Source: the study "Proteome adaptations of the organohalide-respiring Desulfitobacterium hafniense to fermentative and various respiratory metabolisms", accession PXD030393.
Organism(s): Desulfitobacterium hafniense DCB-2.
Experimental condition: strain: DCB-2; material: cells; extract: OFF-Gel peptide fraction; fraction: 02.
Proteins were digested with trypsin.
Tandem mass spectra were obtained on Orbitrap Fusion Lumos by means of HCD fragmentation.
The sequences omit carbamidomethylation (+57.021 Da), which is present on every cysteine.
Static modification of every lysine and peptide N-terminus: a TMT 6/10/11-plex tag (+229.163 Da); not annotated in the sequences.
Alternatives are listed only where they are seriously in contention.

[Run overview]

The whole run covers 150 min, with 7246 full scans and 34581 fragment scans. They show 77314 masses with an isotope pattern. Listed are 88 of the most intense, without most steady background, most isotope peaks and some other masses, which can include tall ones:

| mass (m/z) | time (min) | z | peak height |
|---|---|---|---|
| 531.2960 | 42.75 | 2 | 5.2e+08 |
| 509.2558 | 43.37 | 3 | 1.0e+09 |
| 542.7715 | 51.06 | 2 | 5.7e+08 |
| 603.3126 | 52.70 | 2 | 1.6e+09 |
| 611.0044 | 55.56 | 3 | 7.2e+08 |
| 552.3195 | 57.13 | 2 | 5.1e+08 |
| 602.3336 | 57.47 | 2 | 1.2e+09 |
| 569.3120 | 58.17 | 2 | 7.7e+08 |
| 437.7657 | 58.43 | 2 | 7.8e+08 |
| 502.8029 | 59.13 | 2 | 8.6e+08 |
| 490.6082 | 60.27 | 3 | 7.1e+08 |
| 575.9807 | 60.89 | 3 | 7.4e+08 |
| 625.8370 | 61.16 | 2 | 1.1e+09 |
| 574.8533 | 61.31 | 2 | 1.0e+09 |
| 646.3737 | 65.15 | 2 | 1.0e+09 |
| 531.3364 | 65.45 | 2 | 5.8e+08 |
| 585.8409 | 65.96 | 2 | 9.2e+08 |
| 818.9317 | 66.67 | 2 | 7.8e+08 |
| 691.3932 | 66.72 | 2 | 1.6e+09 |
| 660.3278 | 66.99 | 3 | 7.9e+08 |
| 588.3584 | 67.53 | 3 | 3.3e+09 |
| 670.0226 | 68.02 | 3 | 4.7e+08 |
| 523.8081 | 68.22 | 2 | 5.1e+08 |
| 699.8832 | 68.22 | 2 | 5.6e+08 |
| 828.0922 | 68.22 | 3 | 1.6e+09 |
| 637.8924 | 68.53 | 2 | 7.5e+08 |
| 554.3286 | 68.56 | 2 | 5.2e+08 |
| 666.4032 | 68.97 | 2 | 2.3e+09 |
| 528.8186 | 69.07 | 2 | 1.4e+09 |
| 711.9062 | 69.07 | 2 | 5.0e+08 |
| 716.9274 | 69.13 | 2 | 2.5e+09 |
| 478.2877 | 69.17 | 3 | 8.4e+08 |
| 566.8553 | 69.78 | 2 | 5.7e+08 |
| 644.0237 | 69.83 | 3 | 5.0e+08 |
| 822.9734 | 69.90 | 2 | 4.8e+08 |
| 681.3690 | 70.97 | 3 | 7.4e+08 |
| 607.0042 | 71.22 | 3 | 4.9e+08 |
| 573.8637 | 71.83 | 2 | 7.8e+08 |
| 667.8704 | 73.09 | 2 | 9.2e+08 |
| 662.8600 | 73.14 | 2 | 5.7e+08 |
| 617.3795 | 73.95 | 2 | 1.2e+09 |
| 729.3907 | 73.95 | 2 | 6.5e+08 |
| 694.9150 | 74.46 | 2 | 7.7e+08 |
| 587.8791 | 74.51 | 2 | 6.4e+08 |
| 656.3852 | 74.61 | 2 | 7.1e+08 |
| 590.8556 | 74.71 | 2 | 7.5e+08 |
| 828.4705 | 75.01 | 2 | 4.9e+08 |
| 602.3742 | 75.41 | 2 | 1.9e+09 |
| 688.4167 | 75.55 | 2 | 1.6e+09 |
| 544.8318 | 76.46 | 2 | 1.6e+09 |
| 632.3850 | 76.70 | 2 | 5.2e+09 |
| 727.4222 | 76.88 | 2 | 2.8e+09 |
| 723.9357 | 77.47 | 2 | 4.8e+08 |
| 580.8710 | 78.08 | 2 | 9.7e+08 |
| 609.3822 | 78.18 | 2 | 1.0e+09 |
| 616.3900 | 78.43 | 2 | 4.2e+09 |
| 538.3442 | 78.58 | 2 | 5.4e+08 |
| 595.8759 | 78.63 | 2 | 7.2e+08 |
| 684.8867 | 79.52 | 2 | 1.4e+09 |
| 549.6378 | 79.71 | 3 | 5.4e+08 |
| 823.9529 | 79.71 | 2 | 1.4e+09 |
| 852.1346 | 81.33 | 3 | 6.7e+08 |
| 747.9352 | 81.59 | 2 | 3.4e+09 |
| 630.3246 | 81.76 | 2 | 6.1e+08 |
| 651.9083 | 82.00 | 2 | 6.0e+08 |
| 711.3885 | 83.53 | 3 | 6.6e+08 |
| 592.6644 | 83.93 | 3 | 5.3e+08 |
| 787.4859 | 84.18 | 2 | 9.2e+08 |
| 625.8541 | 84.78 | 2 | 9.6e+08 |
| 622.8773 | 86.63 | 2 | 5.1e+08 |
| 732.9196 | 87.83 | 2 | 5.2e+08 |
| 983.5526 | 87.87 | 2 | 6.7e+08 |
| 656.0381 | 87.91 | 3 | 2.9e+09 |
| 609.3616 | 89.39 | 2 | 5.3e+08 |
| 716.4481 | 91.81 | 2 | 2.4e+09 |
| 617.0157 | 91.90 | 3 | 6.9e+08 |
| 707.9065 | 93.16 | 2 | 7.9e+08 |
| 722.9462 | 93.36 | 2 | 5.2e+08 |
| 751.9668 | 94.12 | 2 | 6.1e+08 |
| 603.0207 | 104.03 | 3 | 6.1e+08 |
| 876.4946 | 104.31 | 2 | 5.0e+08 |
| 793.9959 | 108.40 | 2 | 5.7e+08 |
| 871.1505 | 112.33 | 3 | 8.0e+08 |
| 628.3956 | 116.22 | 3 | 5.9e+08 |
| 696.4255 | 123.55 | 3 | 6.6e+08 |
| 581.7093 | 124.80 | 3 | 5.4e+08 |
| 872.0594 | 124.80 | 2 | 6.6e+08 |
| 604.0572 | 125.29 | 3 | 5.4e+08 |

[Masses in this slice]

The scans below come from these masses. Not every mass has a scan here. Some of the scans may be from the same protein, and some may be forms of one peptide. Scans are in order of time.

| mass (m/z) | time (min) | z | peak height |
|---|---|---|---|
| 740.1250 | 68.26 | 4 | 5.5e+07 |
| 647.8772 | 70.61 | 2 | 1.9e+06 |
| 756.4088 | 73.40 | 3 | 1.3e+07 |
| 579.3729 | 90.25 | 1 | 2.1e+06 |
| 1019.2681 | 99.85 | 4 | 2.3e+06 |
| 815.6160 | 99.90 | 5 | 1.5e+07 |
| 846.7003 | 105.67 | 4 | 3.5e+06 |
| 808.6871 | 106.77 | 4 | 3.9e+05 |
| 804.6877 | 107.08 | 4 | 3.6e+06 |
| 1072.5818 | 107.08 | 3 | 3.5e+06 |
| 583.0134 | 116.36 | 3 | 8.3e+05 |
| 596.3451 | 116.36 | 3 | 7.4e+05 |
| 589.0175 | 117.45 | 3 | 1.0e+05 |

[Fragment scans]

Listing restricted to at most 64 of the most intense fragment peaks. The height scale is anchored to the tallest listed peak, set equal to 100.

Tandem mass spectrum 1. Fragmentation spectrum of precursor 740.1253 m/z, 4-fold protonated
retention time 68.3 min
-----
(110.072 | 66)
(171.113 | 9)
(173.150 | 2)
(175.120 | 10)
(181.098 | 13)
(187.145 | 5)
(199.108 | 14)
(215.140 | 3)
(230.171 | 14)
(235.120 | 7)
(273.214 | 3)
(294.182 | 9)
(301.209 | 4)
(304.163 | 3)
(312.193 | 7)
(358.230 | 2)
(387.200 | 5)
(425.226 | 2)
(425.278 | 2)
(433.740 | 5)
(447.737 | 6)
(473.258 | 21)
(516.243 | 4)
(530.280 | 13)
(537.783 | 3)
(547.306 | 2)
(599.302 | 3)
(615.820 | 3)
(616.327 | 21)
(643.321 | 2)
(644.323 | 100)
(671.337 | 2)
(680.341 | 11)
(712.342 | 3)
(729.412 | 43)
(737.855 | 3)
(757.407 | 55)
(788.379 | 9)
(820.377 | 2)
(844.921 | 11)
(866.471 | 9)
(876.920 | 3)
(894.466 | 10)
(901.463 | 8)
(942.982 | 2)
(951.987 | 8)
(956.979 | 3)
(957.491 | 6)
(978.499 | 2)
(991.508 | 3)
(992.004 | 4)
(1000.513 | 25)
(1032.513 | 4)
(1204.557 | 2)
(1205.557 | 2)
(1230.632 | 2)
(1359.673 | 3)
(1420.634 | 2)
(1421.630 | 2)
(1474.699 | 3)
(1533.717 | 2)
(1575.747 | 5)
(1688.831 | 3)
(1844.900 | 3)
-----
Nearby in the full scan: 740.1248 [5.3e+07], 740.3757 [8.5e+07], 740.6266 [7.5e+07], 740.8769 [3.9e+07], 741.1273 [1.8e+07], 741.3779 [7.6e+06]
Fragment assignments:
644.32 → b5
110.07 → H immonium
757.41 → b6
729.41 → a6
1000.51 → y15-CH4SO++
473.26 → b3
616.33 → a5
199.11 → int PT
230.17 → tag ion
181.10 → int PT-H2O
530.28 → b4
680.34 → y9-CH4SO++
844.92 → y12-CH4SO++
175.12 → y1
894.47 → b7
171.11 → int PT-CO
294.18 → int PTI-H2O
866.47 → a7
788.38 → y11-CH4SO++
312.19 → int PTI
235.12 → int HP
447.74 → b7++
1575.75 → y11-CH4SO
187.15 → int TI-CO
387.20 → y3-CH4SO
301.21 → b1
516.24 → y4-CH4SO
1032.51 → y15++
537.78 → b9-H2O++
1474.70 → y10-CH4SO
304.16 → y2
1359.67 → y9-CH4SO
215.14 → int TI
876.92 → y12++
1688.83 → y12-CH4SO
273.21 → a1
712.34 → y9++
820.38 → y11++
358.23 → b2
1230.63 → y8-CH4SO
425.28 → int PTIL
Sequence: AGDGNLHPTILTDENNKEEM(+15.99)ER - very strong
Protein: FAD linked oxidase domain protein (Dhaf_4518, B8FWM1)

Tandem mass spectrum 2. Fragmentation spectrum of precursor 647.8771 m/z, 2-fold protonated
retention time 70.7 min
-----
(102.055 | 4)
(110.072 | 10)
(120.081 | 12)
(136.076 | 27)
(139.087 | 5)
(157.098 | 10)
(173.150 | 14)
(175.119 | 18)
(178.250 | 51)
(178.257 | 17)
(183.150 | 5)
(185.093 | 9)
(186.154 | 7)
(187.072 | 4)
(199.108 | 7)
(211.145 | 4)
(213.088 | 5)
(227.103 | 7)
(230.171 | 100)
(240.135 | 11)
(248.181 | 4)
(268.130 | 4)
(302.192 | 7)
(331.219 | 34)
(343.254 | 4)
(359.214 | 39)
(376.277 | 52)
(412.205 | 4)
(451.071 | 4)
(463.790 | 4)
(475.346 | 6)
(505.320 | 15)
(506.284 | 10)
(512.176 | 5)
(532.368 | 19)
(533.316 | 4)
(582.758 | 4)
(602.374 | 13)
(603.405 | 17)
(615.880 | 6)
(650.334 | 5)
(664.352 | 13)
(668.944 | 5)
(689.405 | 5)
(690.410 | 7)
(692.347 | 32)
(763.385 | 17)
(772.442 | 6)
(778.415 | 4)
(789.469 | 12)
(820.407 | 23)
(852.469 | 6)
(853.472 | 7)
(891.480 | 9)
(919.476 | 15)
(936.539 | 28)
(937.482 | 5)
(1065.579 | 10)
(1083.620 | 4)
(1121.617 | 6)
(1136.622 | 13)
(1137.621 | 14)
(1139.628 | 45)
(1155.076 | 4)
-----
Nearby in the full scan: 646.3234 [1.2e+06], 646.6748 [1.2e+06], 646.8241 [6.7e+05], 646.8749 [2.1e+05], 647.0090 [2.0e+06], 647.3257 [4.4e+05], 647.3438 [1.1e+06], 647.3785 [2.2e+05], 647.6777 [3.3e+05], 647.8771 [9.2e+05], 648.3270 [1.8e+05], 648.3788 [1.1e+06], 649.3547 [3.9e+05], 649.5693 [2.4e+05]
Fragment assignments:
230.17 → tag ion
376.28 → y1
359.21 → b1
331.22 → a1
692.35 → b4
936.54 → y7
820.41 → b6
532.37 → y3
603.41 → y4
763.39 → b5
919.48 → b7
664.35 → a4
789.47 → y6
120.08 → F immonium
506.28 → b2
891.48 → a7
475.35 → y2
772.44 → y6-NH3
102.06 → E immonium
Sequence: EFGEAGVK - very strong
Protein: FAD linked oxidase domain protein (Dhaf_4518, B8FWM1)

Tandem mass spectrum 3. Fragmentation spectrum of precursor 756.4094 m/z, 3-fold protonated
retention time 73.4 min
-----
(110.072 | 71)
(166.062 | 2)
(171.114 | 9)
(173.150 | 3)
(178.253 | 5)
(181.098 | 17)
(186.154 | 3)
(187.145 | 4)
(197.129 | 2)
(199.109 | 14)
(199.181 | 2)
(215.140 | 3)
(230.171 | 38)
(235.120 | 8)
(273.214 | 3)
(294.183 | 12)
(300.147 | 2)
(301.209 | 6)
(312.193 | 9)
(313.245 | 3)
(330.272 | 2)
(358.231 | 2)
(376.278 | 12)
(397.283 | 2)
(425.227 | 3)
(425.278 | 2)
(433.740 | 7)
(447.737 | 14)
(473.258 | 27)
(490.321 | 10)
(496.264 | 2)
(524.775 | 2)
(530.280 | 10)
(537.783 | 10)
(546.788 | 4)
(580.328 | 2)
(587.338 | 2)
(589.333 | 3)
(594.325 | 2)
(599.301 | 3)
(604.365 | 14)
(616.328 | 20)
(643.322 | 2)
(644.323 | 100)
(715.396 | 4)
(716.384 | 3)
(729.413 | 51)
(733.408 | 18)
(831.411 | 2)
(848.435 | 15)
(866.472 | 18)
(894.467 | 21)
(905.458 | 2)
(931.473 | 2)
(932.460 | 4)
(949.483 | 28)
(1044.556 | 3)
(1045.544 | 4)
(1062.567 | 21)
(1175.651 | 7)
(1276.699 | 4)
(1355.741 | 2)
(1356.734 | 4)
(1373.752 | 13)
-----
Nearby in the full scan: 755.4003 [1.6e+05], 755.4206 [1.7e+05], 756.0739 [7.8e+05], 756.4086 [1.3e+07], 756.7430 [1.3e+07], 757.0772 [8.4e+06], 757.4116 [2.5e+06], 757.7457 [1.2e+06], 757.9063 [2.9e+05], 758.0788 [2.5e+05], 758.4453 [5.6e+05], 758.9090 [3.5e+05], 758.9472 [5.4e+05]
Relative to scan 1, the neutral mass is about 690.27 Da lighter. Shared peaks include scan 1's b1, b2, b3, b4, b5, b7 and b7++.
Fragment assignments:
644.32 → b5
110.07 → H immonium
230.17 → tag ion
949.48 → y6
473.26 → b3
894.47 → b7
1062.57 → y7
616.33 → a5
733.41 → y4
866.47 → a7
181.10 → int PT-H2O
848.44 → y5
199.11 → int PT
604.37 → y3
447.74 → b7++
1373.75 → y10
294.18 → int PTI-H2O
376.28 → y1
537.78 → b9-H2O++
490.32 → y2
530.28 → b4
171.11 → int PT-CO
312.19 → int PTI
235.12 → int HP
1175.65 → y8
301.21 → b1
1276.70 → y9
932.46 → y6-NH3
715.40 → y4-H2O
546.79 → b9++
187.15 → int TI-CO
1045.54 → y7-NH3
1356.73 → y10-NH3
273.21 → a1
716.38 → y4-NH3
215.14 → int TI
1044.56 → y7-H2O
587.34 → y3-NH3
594.33 → b10-H2O++
358.23 → b2
496.26 → b8++
1355.74 → y10-H2O
425.28 → int PTIL
931.47 → y6-H2O
831.41 → y5-NH3
197.13 → int TI-H2O
Sequence: AGDGNLHPTILTDENNK - very strong
Protein: FAD linked oxidase domain protein (Dhaf_4518, B8FWM1)

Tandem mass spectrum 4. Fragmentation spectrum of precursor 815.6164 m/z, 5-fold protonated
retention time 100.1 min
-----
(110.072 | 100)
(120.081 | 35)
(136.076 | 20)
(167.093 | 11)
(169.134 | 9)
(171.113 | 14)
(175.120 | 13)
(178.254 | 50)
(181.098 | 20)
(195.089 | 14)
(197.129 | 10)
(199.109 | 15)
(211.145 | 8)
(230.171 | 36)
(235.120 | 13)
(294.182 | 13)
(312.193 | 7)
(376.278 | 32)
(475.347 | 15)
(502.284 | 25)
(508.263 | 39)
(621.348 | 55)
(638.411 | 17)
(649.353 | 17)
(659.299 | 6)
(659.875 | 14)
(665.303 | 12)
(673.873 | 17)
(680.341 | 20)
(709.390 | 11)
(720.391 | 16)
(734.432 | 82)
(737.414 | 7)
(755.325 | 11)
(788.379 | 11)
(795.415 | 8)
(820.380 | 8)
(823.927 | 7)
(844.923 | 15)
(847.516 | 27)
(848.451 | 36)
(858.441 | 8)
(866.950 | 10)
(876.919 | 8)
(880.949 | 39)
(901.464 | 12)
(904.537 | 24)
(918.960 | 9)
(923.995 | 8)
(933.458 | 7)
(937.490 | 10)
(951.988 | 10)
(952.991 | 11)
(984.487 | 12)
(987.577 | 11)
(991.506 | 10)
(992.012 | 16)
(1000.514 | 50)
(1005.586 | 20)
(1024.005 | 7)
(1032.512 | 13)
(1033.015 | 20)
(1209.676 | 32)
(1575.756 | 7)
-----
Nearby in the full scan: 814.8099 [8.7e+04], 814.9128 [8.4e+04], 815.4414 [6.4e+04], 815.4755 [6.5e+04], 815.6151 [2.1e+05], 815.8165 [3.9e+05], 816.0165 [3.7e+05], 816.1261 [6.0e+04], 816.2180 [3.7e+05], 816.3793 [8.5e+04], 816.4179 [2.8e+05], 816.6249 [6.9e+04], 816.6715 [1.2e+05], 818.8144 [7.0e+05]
Compared with scan 1, the neutral mass is about 1116.57 Da heavier. Shared peaks include scan 1's y1, y11++, y12++ and y15++.
Fragment assignments:
110.07 → H immonium
734.43 → b4
621.35 → b3
1000.51 → y15-CH4SO++
880.95 → b15++
508.26 → b2
230.17 → tag ion
120.08 → F immonium
1209.68 → b9
847.52 → b5
904.54 → b6
1033.02 → y15++ isotope
136.08 → Y immonium
181.10 → int PT-H2O
1005.59 → b7
673.87 → b10++
844.92 → y12-CH4SO++
199.11 → int PT
171.11 → int IG
195.09 → int GH
235.12 → int HP
1032.51 → y15++
294.18 → int PTI-H2O
175.12 → y1
901.46 → y13-CH4SO++
709.39 → b11++
167.09 → int GH-CO
788.38 → y11-CH4SO++
987.58 → b7-H2O
937.49 → b16++
876.92 → y12++
820.38 → y11++
795.42 → b13++
1024.01 → y15-NH3++
312.19 → int PTI
823.93 → b14++
1575.76 → y11-CH4SO
933.46 → y13++
Sequence: YDLLIGTFGHAGDGNLHPTILTDENNKEEM(+15.99)ER - very strong
Protein: FAD linked oxidase domain protein (Dhaf_4518, B8FWM1)

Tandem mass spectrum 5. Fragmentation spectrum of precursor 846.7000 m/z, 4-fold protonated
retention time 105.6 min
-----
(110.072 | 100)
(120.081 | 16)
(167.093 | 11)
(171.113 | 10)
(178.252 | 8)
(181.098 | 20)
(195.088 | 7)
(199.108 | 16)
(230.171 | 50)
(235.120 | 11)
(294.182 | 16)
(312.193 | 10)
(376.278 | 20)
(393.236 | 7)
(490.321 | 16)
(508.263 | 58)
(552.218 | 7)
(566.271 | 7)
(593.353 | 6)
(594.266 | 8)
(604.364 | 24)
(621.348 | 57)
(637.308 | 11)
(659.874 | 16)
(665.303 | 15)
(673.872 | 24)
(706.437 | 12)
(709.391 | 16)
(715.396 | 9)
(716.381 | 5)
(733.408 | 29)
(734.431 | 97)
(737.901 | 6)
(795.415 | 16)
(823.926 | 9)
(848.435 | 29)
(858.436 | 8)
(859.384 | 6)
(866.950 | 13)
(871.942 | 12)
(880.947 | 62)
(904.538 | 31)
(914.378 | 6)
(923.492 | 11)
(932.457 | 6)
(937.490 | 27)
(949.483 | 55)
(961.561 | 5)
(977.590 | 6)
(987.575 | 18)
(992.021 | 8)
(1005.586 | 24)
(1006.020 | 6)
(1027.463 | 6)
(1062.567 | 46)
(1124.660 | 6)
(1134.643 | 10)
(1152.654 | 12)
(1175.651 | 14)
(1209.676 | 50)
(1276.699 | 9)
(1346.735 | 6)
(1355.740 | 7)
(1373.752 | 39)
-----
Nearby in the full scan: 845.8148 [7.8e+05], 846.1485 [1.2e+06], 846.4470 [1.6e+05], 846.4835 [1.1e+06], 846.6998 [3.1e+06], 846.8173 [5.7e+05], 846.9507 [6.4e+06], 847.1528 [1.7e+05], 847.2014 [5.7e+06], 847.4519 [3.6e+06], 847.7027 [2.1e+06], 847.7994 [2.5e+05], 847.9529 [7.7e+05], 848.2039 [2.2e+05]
Relative to scan 3, the neutral mass is about 1116.56 Da heavier. Shared peaks include scan 3's y3, y4, y5, y6, y7, y8, y9 and y10. Shifted by that mass, divided by the ion's charge: scan 3's b7++ to 1006.02 (b17++ here).
Fragment assignments:
110.07 → H immonium
734.43 → b4
880.95 → b15++
508.26 → b2
621.35 → b3
949.48 → y6
1209.68 → b9
230.17 → tag ion
1062.57 → y7
1373.75 → y10
904.54 → b6
733.41 → y4
848.44 → y5
937.49 → b16++
673.87 → b10++
1005.59 → b7
604.36 → y3
181.10 → int PT-H2O
376.28 → y1
987.58 → b7-H2O
795.42 → b13++
199.11 → int PT
490.32 → y2
709.39 → b11++
294.18 → int PTI-H2O
120.08 → F immonium
1175.65 → y8
706.44 → a4
871.94 → b15-H2O++
1152.65 → b8
235.12 → int HP
167.09 → int GH-CO
171.11 → int IG
1134.64 → b8-H2O
312.19 → int PTI
823.93 → b14++
715.40 → y4-H2O
1276.70 → y9
195.09 → int GH
1355.74 → y10-H2O
393.24 → b1
593.35 → a3
932.46 → y6-NH3
737.90 → b12++
1124.66 → a8
1346.74 → b10
1006.02 → b17++
977.59 → a7
716.38 → y4-NH3
Sequence: YDLLIGTFGHAGDGNLHPTILTDENNK - very strong
Protein: FAD linked oxidase domain protein (Dhaf_4518, B8FWM1)

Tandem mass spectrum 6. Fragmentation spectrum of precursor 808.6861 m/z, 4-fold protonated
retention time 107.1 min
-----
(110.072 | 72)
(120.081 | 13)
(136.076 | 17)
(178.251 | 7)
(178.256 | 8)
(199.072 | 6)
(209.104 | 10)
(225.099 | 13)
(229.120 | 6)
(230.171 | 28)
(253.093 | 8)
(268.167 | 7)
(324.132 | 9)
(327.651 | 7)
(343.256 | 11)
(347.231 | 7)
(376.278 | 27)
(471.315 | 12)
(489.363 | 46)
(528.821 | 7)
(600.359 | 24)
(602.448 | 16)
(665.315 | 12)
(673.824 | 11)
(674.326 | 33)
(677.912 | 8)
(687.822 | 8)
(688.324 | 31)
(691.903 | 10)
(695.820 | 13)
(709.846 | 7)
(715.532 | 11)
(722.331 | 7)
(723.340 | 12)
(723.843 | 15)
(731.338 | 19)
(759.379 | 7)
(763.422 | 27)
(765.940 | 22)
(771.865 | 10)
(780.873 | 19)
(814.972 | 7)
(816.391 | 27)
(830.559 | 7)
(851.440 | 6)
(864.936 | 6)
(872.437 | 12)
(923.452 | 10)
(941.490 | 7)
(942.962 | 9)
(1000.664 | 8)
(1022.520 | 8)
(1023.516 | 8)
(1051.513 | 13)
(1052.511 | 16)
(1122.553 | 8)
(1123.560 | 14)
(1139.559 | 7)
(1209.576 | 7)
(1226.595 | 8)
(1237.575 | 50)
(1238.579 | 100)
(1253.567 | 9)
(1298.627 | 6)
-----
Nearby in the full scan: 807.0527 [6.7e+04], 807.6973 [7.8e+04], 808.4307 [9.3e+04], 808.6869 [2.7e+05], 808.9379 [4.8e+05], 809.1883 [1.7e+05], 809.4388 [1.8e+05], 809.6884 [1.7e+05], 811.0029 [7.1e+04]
Fragment assignments:
110.07 → H immonium
1237.58 → b8
489.36 → y2
230.17 → tag ion
763.42 → b4
816.39 → b12++
376.28 → y1
600.36 → b3
780.87 → b11++
731.34 → b10++
136.08 → Y immonium
1052.51 → b17++
602.45 → y3
1051.51 → b6
695.82 → b9++
225.10 → int H(+15.99)A
471.32 → b2
343.26 → b1
715.53 → y4
923.45 → b5
771.87 → b11-H2O++
942.96 → b15-H2O++
1023.52 → a6
1122.55 → b7
1000.66 → y7
722.33 → b10-H2O++
830.56 → y5
1209.58 → a8
229.12 → int LD
Sequence: LQEYCQADH(+15.99)AVALASNSQGLDLILK - moderate
Protein: DegT/DnrJ/EryC1/StrS aminotransferase (Dhaf_1037, B8FZM3), if the peptide is right

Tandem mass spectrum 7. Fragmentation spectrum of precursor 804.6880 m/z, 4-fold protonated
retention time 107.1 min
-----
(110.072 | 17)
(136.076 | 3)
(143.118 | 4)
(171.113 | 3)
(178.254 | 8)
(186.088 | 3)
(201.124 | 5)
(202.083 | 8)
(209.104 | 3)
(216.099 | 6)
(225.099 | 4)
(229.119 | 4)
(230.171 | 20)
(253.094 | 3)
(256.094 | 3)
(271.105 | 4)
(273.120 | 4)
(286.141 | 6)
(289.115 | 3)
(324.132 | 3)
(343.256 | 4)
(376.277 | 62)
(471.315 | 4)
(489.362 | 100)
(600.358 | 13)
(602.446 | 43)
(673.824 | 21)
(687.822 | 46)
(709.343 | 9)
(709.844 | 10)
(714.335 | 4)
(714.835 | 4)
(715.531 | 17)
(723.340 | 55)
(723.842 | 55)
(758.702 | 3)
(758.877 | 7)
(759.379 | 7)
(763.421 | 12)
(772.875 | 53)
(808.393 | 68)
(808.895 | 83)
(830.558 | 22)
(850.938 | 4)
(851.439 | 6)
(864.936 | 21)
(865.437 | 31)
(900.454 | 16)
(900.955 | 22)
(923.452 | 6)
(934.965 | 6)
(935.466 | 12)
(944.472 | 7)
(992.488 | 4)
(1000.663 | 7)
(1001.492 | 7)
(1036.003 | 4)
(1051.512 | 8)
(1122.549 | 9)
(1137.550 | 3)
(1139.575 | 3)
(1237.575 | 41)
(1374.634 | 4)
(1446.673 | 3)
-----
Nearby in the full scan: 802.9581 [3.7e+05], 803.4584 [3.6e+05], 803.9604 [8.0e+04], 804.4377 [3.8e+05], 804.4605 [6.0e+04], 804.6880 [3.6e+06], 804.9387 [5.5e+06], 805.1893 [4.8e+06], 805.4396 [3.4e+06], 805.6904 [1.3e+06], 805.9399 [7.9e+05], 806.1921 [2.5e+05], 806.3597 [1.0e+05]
Fragment assignments:
489.36 → y2
808.90 → b12++ isotope
808.39 → b12++
376.28 → y1
723.84 → b10++ isotope
723.34 → b10++
772.88 → b11++
687.82 → b9++
602.45 → y3
1237.58 → b8
865.44 → b13++ isotope
900.96 → b14++ isotope
830.56 → y5
864.94 → b13++
230.17 → tag ion
715.53 → y4
110.07 → H immonium
900.45 → b14++
600.36 → b3
935.47 → b15-H2O++ isotope
763.42 → b4
1122.55 → b7
1051.51 → b6
202.08 → int SN
1000.66 → y7
934.97 → b15-H2O++
286.14 → int GLD
923.45 → b5
216.10 → int SQ
201.12 → int LD-CO
273.12 → int ASN
143.12 → int AV-CO
271.11 → int SNS-H2O
1036.00 → b17-NH3++
714.84 → b10-H2O++ isotope
1374.63 → b9
343.26 → b1
714.34 → b10-H2O++
992.49 → b16-NH3++
225.10 → int DH-CO
471.32 → b2
229.12 → int LD
289.12 → int SNS
171.11 → int AV
186.09 → int QG
324.13 → int ADH
253.09 → int DH
209.10 → int HA
136.08 → Y immonium
Sequence: LQEYCQADHAVALASNSQGLDLILK - very strong
Protein: DegT/DnrJ/EryC1/StrS aminotransferase (Dhaf_1037, B8FZM3)

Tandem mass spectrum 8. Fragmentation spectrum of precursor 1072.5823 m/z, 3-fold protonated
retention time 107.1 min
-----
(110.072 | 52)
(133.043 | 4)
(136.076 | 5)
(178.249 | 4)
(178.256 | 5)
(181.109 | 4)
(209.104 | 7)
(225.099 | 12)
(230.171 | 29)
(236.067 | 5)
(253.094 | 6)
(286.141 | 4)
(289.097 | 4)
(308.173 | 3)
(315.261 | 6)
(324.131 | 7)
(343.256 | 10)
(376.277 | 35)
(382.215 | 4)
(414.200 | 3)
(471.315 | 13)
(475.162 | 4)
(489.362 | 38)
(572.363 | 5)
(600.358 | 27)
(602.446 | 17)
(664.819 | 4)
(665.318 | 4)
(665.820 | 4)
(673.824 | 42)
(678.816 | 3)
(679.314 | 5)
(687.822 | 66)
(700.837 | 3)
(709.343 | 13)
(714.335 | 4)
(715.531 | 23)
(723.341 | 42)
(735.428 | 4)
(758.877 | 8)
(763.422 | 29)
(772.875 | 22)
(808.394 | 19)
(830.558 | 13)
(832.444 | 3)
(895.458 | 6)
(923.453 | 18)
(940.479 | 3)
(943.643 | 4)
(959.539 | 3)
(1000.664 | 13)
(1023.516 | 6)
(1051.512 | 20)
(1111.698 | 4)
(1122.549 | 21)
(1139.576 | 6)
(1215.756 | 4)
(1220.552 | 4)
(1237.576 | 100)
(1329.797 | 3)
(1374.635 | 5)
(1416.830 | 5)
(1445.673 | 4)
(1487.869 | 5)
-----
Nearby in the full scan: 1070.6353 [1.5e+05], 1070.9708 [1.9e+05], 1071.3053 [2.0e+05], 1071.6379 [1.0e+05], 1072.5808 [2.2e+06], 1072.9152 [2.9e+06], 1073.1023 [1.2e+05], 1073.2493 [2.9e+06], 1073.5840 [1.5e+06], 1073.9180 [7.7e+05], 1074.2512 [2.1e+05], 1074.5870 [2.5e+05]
The same neutral mass as scan 7, in a different charge state and at about the same time. Shared peaks include that scan's b11++, b12++, y1, y2, y3, y4, y5 and y7.
Fragment assignments:
1237.58 → b8
687.82 → b9++
110.07 → H immonium
723.34 → b10++
489.36 → y2
376.28 → y1
230.17 → tag ion
763.42 → b4
600.36 → b3
715.53 → y4
772.88 → b11++
1122.55 → b7
1051.51 → b6
808.39 → b12++
923.45 → b5
602.45 → y3
1000.66 → y7
471.32 → b2
830.56 → y5
225.10 → int DH-CO
343.26 → b1
324.13 → int ADH
209.10 → int HA
253.09 → int DH
1023.52 → a6
895.46 → a5
315.26 → a1
1416.83 → y11
1487.87 → y12
1374.64 → b9
679.31 → b9-NH3++
136.08 → Y immonium
572.36 → a3
1220.55 → b8-NH3
289.10 → int CQ
735.43 → y12-H2O++
1215.76 → y9
1111.70 → y8-NH3
286.14 → int GLD
943.64 → y6
714.34 → b10-H2O++
133.04 → C(cam) immonium
1445.67 → b10
181.11 → int HA-CO
475.16 → int CQAD
678.82 → b9-H2O++
414.20 → int QGLD
308.17 → int HAV
1329.80 → y10
Sequence: LQEYCQADHAVALASNSQGLDLILK - very strong
Protein: DegT/DnrJ/EryC1/StrS aminotransferase (Dhaf_1037, B8FZM3)

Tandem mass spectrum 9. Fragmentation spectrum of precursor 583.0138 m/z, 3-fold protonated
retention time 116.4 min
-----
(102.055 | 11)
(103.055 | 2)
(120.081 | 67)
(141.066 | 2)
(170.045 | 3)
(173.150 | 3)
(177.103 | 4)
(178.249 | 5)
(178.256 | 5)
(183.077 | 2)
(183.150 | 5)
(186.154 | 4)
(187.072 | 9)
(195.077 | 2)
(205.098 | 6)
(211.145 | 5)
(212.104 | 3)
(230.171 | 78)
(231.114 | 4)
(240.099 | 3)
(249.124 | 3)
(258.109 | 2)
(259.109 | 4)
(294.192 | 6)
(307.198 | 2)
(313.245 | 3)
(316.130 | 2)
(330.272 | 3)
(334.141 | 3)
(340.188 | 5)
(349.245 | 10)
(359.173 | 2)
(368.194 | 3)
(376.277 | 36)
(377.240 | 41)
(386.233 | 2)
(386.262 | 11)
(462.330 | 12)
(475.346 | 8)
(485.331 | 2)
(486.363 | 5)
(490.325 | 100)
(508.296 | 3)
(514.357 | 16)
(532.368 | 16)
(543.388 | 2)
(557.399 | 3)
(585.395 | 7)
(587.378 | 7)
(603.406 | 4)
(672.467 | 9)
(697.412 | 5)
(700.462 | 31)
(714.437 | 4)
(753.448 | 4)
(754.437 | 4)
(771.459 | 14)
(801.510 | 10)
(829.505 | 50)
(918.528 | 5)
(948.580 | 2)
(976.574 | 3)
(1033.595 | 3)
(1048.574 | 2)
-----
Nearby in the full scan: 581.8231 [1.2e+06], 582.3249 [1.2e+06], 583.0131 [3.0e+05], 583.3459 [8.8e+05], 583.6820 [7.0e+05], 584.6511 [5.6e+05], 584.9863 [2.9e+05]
Against scan 2, this peptide measures about 452.28 Da heavier. Shared peaks include that scan's y1, y2, y3 and y4.
Fragment assignments:
490.33 → b2
230.17 → tag ion
120.08 → F immonium
829.51 → b5
377.24 → b1
376.28 → y1
700.46 → b4
532.37 → y3
514.36 → y3-H2O
771.46 → y6
462.33 → a2
102.06 → E immonium
349.25 → a1
801.51 → a5
672.47 → a4
475.35 → y2
587.38 → b3
585.40 → y4-H2O
205.10 → int FG
918.53 → y7
697.41 → y5-NH3
183.15 → int LP-CO
340.19 → int PLE
211.15 → int LP
714.44 → y5
603.41 → y4
754.44 → y6-NH3
753.45 → y6-H2O
177.10 → int FG-CO
334.14 → int EFG
1033.60 → b7
976.57 → b6
240.10 → int GE(-18.01)A
316.13 → int FGE(-18.01)
386.23 → y6++
948.58 → a6
183.08 → int E(-18.01)A
Sequence: FLPLEFGE(-18.01)AGVK - strong
Protein: FAD linked oxidase domain protein (Dhaf_4518, B8FWM1)

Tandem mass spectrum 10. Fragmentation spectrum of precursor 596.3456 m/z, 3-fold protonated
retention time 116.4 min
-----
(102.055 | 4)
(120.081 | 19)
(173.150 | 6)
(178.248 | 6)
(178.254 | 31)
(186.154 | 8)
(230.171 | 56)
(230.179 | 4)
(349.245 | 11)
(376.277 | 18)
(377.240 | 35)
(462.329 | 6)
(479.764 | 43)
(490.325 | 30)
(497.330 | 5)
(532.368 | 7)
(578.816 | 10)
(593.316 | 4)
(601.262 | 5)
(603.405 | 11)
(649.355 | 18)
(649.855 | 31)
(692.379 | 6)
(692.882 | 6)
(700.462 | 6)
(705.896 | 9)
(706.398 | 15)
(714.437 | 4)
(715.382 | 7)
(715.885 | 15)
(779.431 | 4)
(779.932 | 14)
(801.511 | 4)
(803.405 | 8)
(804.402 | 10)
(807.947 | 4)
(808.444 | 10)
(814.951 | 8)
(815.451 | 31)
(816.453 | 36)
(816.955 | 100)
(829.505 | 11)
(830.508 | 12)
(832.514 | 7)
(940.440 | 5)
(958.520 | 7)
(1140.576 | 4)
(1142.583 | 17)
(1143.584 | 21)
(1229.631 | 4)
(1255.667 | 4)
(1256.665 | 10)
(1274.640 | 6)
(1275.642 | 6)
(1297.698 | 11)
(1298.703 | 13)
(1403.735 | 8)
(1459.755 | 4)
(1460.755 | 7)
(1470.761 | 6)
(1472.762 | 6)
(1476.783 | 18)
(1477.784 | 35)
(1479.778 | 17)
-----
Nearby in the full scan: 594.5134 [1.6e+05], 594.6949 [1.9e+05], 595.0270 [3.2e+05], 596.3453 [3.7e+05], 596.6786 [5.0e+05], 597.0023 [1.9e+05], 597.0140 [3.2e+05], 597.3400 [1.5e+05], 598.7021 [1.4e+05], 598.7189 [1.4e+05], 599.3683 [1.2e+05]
Against scan 9, the neutral mass is about 40.00 Da heavier. Shared peaks include that scan's b1, b2, b4, b5, y1, y3 and y4. Shifted by that mass: scan 9's y7 to 958.52.
Fragment assignments:
230.17 → tag ion
479.76 → y7++
377.24 → b1
490.33 → b2
120.08 → F immonium
376.28 → y1
649.36 → y10++
706.40 → y11++ isotope
1298.70 → y10 isotope
1297.70 → y10
603.41 → y4
349.25 → a1
829.51 → b5
705.90 → y11++
532.37 → y3
958.52 → y7
700.46 → b4
462.33 → a2
801.51 → a5
102.06 → E immonium
1255.67 → b9
Sequence: FLPLEFGEAGVK, carrying a sodium ion in place of a proton (+21.982 Da) at an undetermined site - strong
Protein: FAD linked oxidase domain protein (Dhaf_4518, B8FWM1)

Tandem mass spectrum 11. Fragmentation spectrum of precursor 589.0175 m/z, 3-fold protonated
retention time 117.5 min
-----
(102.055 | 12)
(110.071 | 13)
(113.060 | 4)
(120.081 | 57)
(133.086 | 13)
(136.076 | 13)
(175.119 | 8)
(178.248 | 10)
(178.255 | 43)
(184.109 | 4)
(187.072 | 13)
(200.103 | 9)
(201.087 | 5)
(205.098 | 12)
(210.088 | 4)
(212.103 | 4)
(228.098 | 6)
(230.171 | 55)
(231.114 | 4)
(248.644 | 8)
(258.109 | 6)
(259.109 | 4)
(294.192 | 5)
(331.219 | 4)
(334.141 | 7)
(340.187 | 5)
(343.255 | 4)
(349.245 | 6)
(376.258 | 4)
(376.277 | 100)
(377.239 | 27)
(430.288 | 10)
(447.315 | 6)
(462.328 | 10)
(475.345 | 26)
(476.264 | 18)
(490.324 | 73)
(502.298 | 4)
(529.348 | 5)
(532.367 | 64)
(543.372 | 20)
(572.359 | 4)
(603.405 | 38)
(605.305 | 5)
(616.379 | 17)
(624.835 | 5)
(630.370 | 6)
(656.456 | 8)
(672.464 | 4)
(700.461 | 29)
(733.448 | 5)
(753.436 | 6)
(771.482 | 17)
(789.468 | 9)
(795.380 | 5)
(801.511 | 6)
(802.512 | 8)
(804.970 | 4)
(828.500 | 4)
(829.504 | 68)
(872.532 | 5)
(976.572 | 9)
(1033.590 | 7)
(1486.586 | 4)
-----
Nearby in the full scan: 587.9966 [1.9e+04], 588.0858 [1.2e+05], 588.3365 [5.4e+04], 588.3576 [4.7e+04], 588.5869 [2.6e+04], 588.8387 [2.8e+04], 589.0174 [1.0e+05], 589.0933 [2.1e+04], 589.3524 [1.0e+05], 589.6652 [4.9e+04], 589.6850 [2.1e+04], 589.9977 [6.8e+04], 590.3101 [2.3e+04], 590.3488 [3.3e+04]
Compared with scan 9, the neutral mass is about 18.01 Da heavier. Recurring here: scan 9's b4, b5, b6, b7, y1, y2, y3 and y4. Shifted by that mass: that scan's y6 to 789.47.
Fragment assignments:
376.28 → y1
490.32 → b2
829.50 → b5
532.37 → y3
120.08 → F immonium
230.17 → tag ion
603.41 → y4
700.46 → b4
377.24 → b1
475.35 → y2
187.07 → int GE
205.10 → int FG
102.06 → E immonium
462.33 → a2
976.57 → b6
789.47 → y6
334.14 → int EFG
1033.59 → b7
801.51 → a5
349.25 → a1
258.11 → int GEA
201.09 → int EA
340.19 → int PLE
672.46 → a4
Sequence: FLPLEFGEAGVK - very strong
Protein: FAD linked oxidase domain protein (Dhaf_4518, B8FWM1)
Likely co-fragmented peptide: TVLIDTVWEPFGR (3+), giving y1 175.12, b2 430.29, y4 476.26, b3 543.37, y5 605.31, b4 656.46, b5 771.48, b6 872.53

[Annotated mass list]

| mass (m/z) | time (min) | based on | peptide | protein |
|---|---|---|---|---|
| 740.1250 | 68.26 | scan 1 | AGDGNLHPTILTDENNKEEM(+15.99)ER | FAD linked oxidase domain protein (B8FWM1) |
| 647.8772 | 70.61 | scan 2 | EFGEAGVK | FAD linked oxidase domain protein (B8FWM1) |
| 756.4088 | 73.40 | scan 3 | AGDGNLHPTILTDENNK | FAD linked oxidase domain protein (B8FWM1) |
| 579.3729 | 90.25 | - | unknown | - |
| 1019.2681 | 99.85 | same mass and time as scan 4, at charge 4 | YDLLIGTFGHAGDGNLHPTILTDENNKEEM(+15.99)ER | FAD linked oxidase domain protein (B8FWM1) |
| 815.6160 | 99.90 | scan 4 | YDLLIGTFGHAGDGNLHPTILTDENNKEEM(+15.99)ER | FAD linked oxidase domain protein (B8FWM1) |
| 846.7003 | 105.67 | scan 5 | YDLLIGTFGHAGDGNLHPTILTDENNK | FAD linked oxidase domain protein (B8FWM1) |
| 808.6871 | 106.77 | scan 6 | LQEYCQADH(+15.99)AVALASNSQGLDLILK (uncertain) | DegT/DnrJ/EryC1/StrS aminotransferase (B8FZM3), if the peptide is right |
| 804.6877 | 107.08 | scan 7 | LQEYCQADHAVALASNSQGLDLILK | DegT/DnrJ/EryC1/StrS aminotransferase (B8FZM3) |
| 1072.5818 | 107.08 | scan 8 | LQEYCQADHAVALASNSQGLDLILK | DegT/DnrJ/EryC1/StrS aminotransferase (B8FZM3) |
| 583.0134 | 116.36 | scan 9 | FLPLEFGE(-18.01)AGVK | FAD linked oxidase domain protein (B8FWM1) |
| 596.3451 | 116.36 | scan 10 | FLPLEFGEAGVK with a sodium ion in place of a proton (+21.982 Da) (unlocalised) | FAD linked oxidase domain protein (B8FWM1) |
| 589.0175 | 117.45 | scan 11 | FLPLEFGEAGVK | FAD linked oxidase domain protein (B8FWM1) |

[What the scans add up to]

- Scans 1, 2, 3, 4, 5, 9, 10 and 11: 6 peptides of FAD linked oxidase domain protein (Dhaf_4518, B8FWM1). These scans cover residues 364-395 and 427-438 of its 462 residues.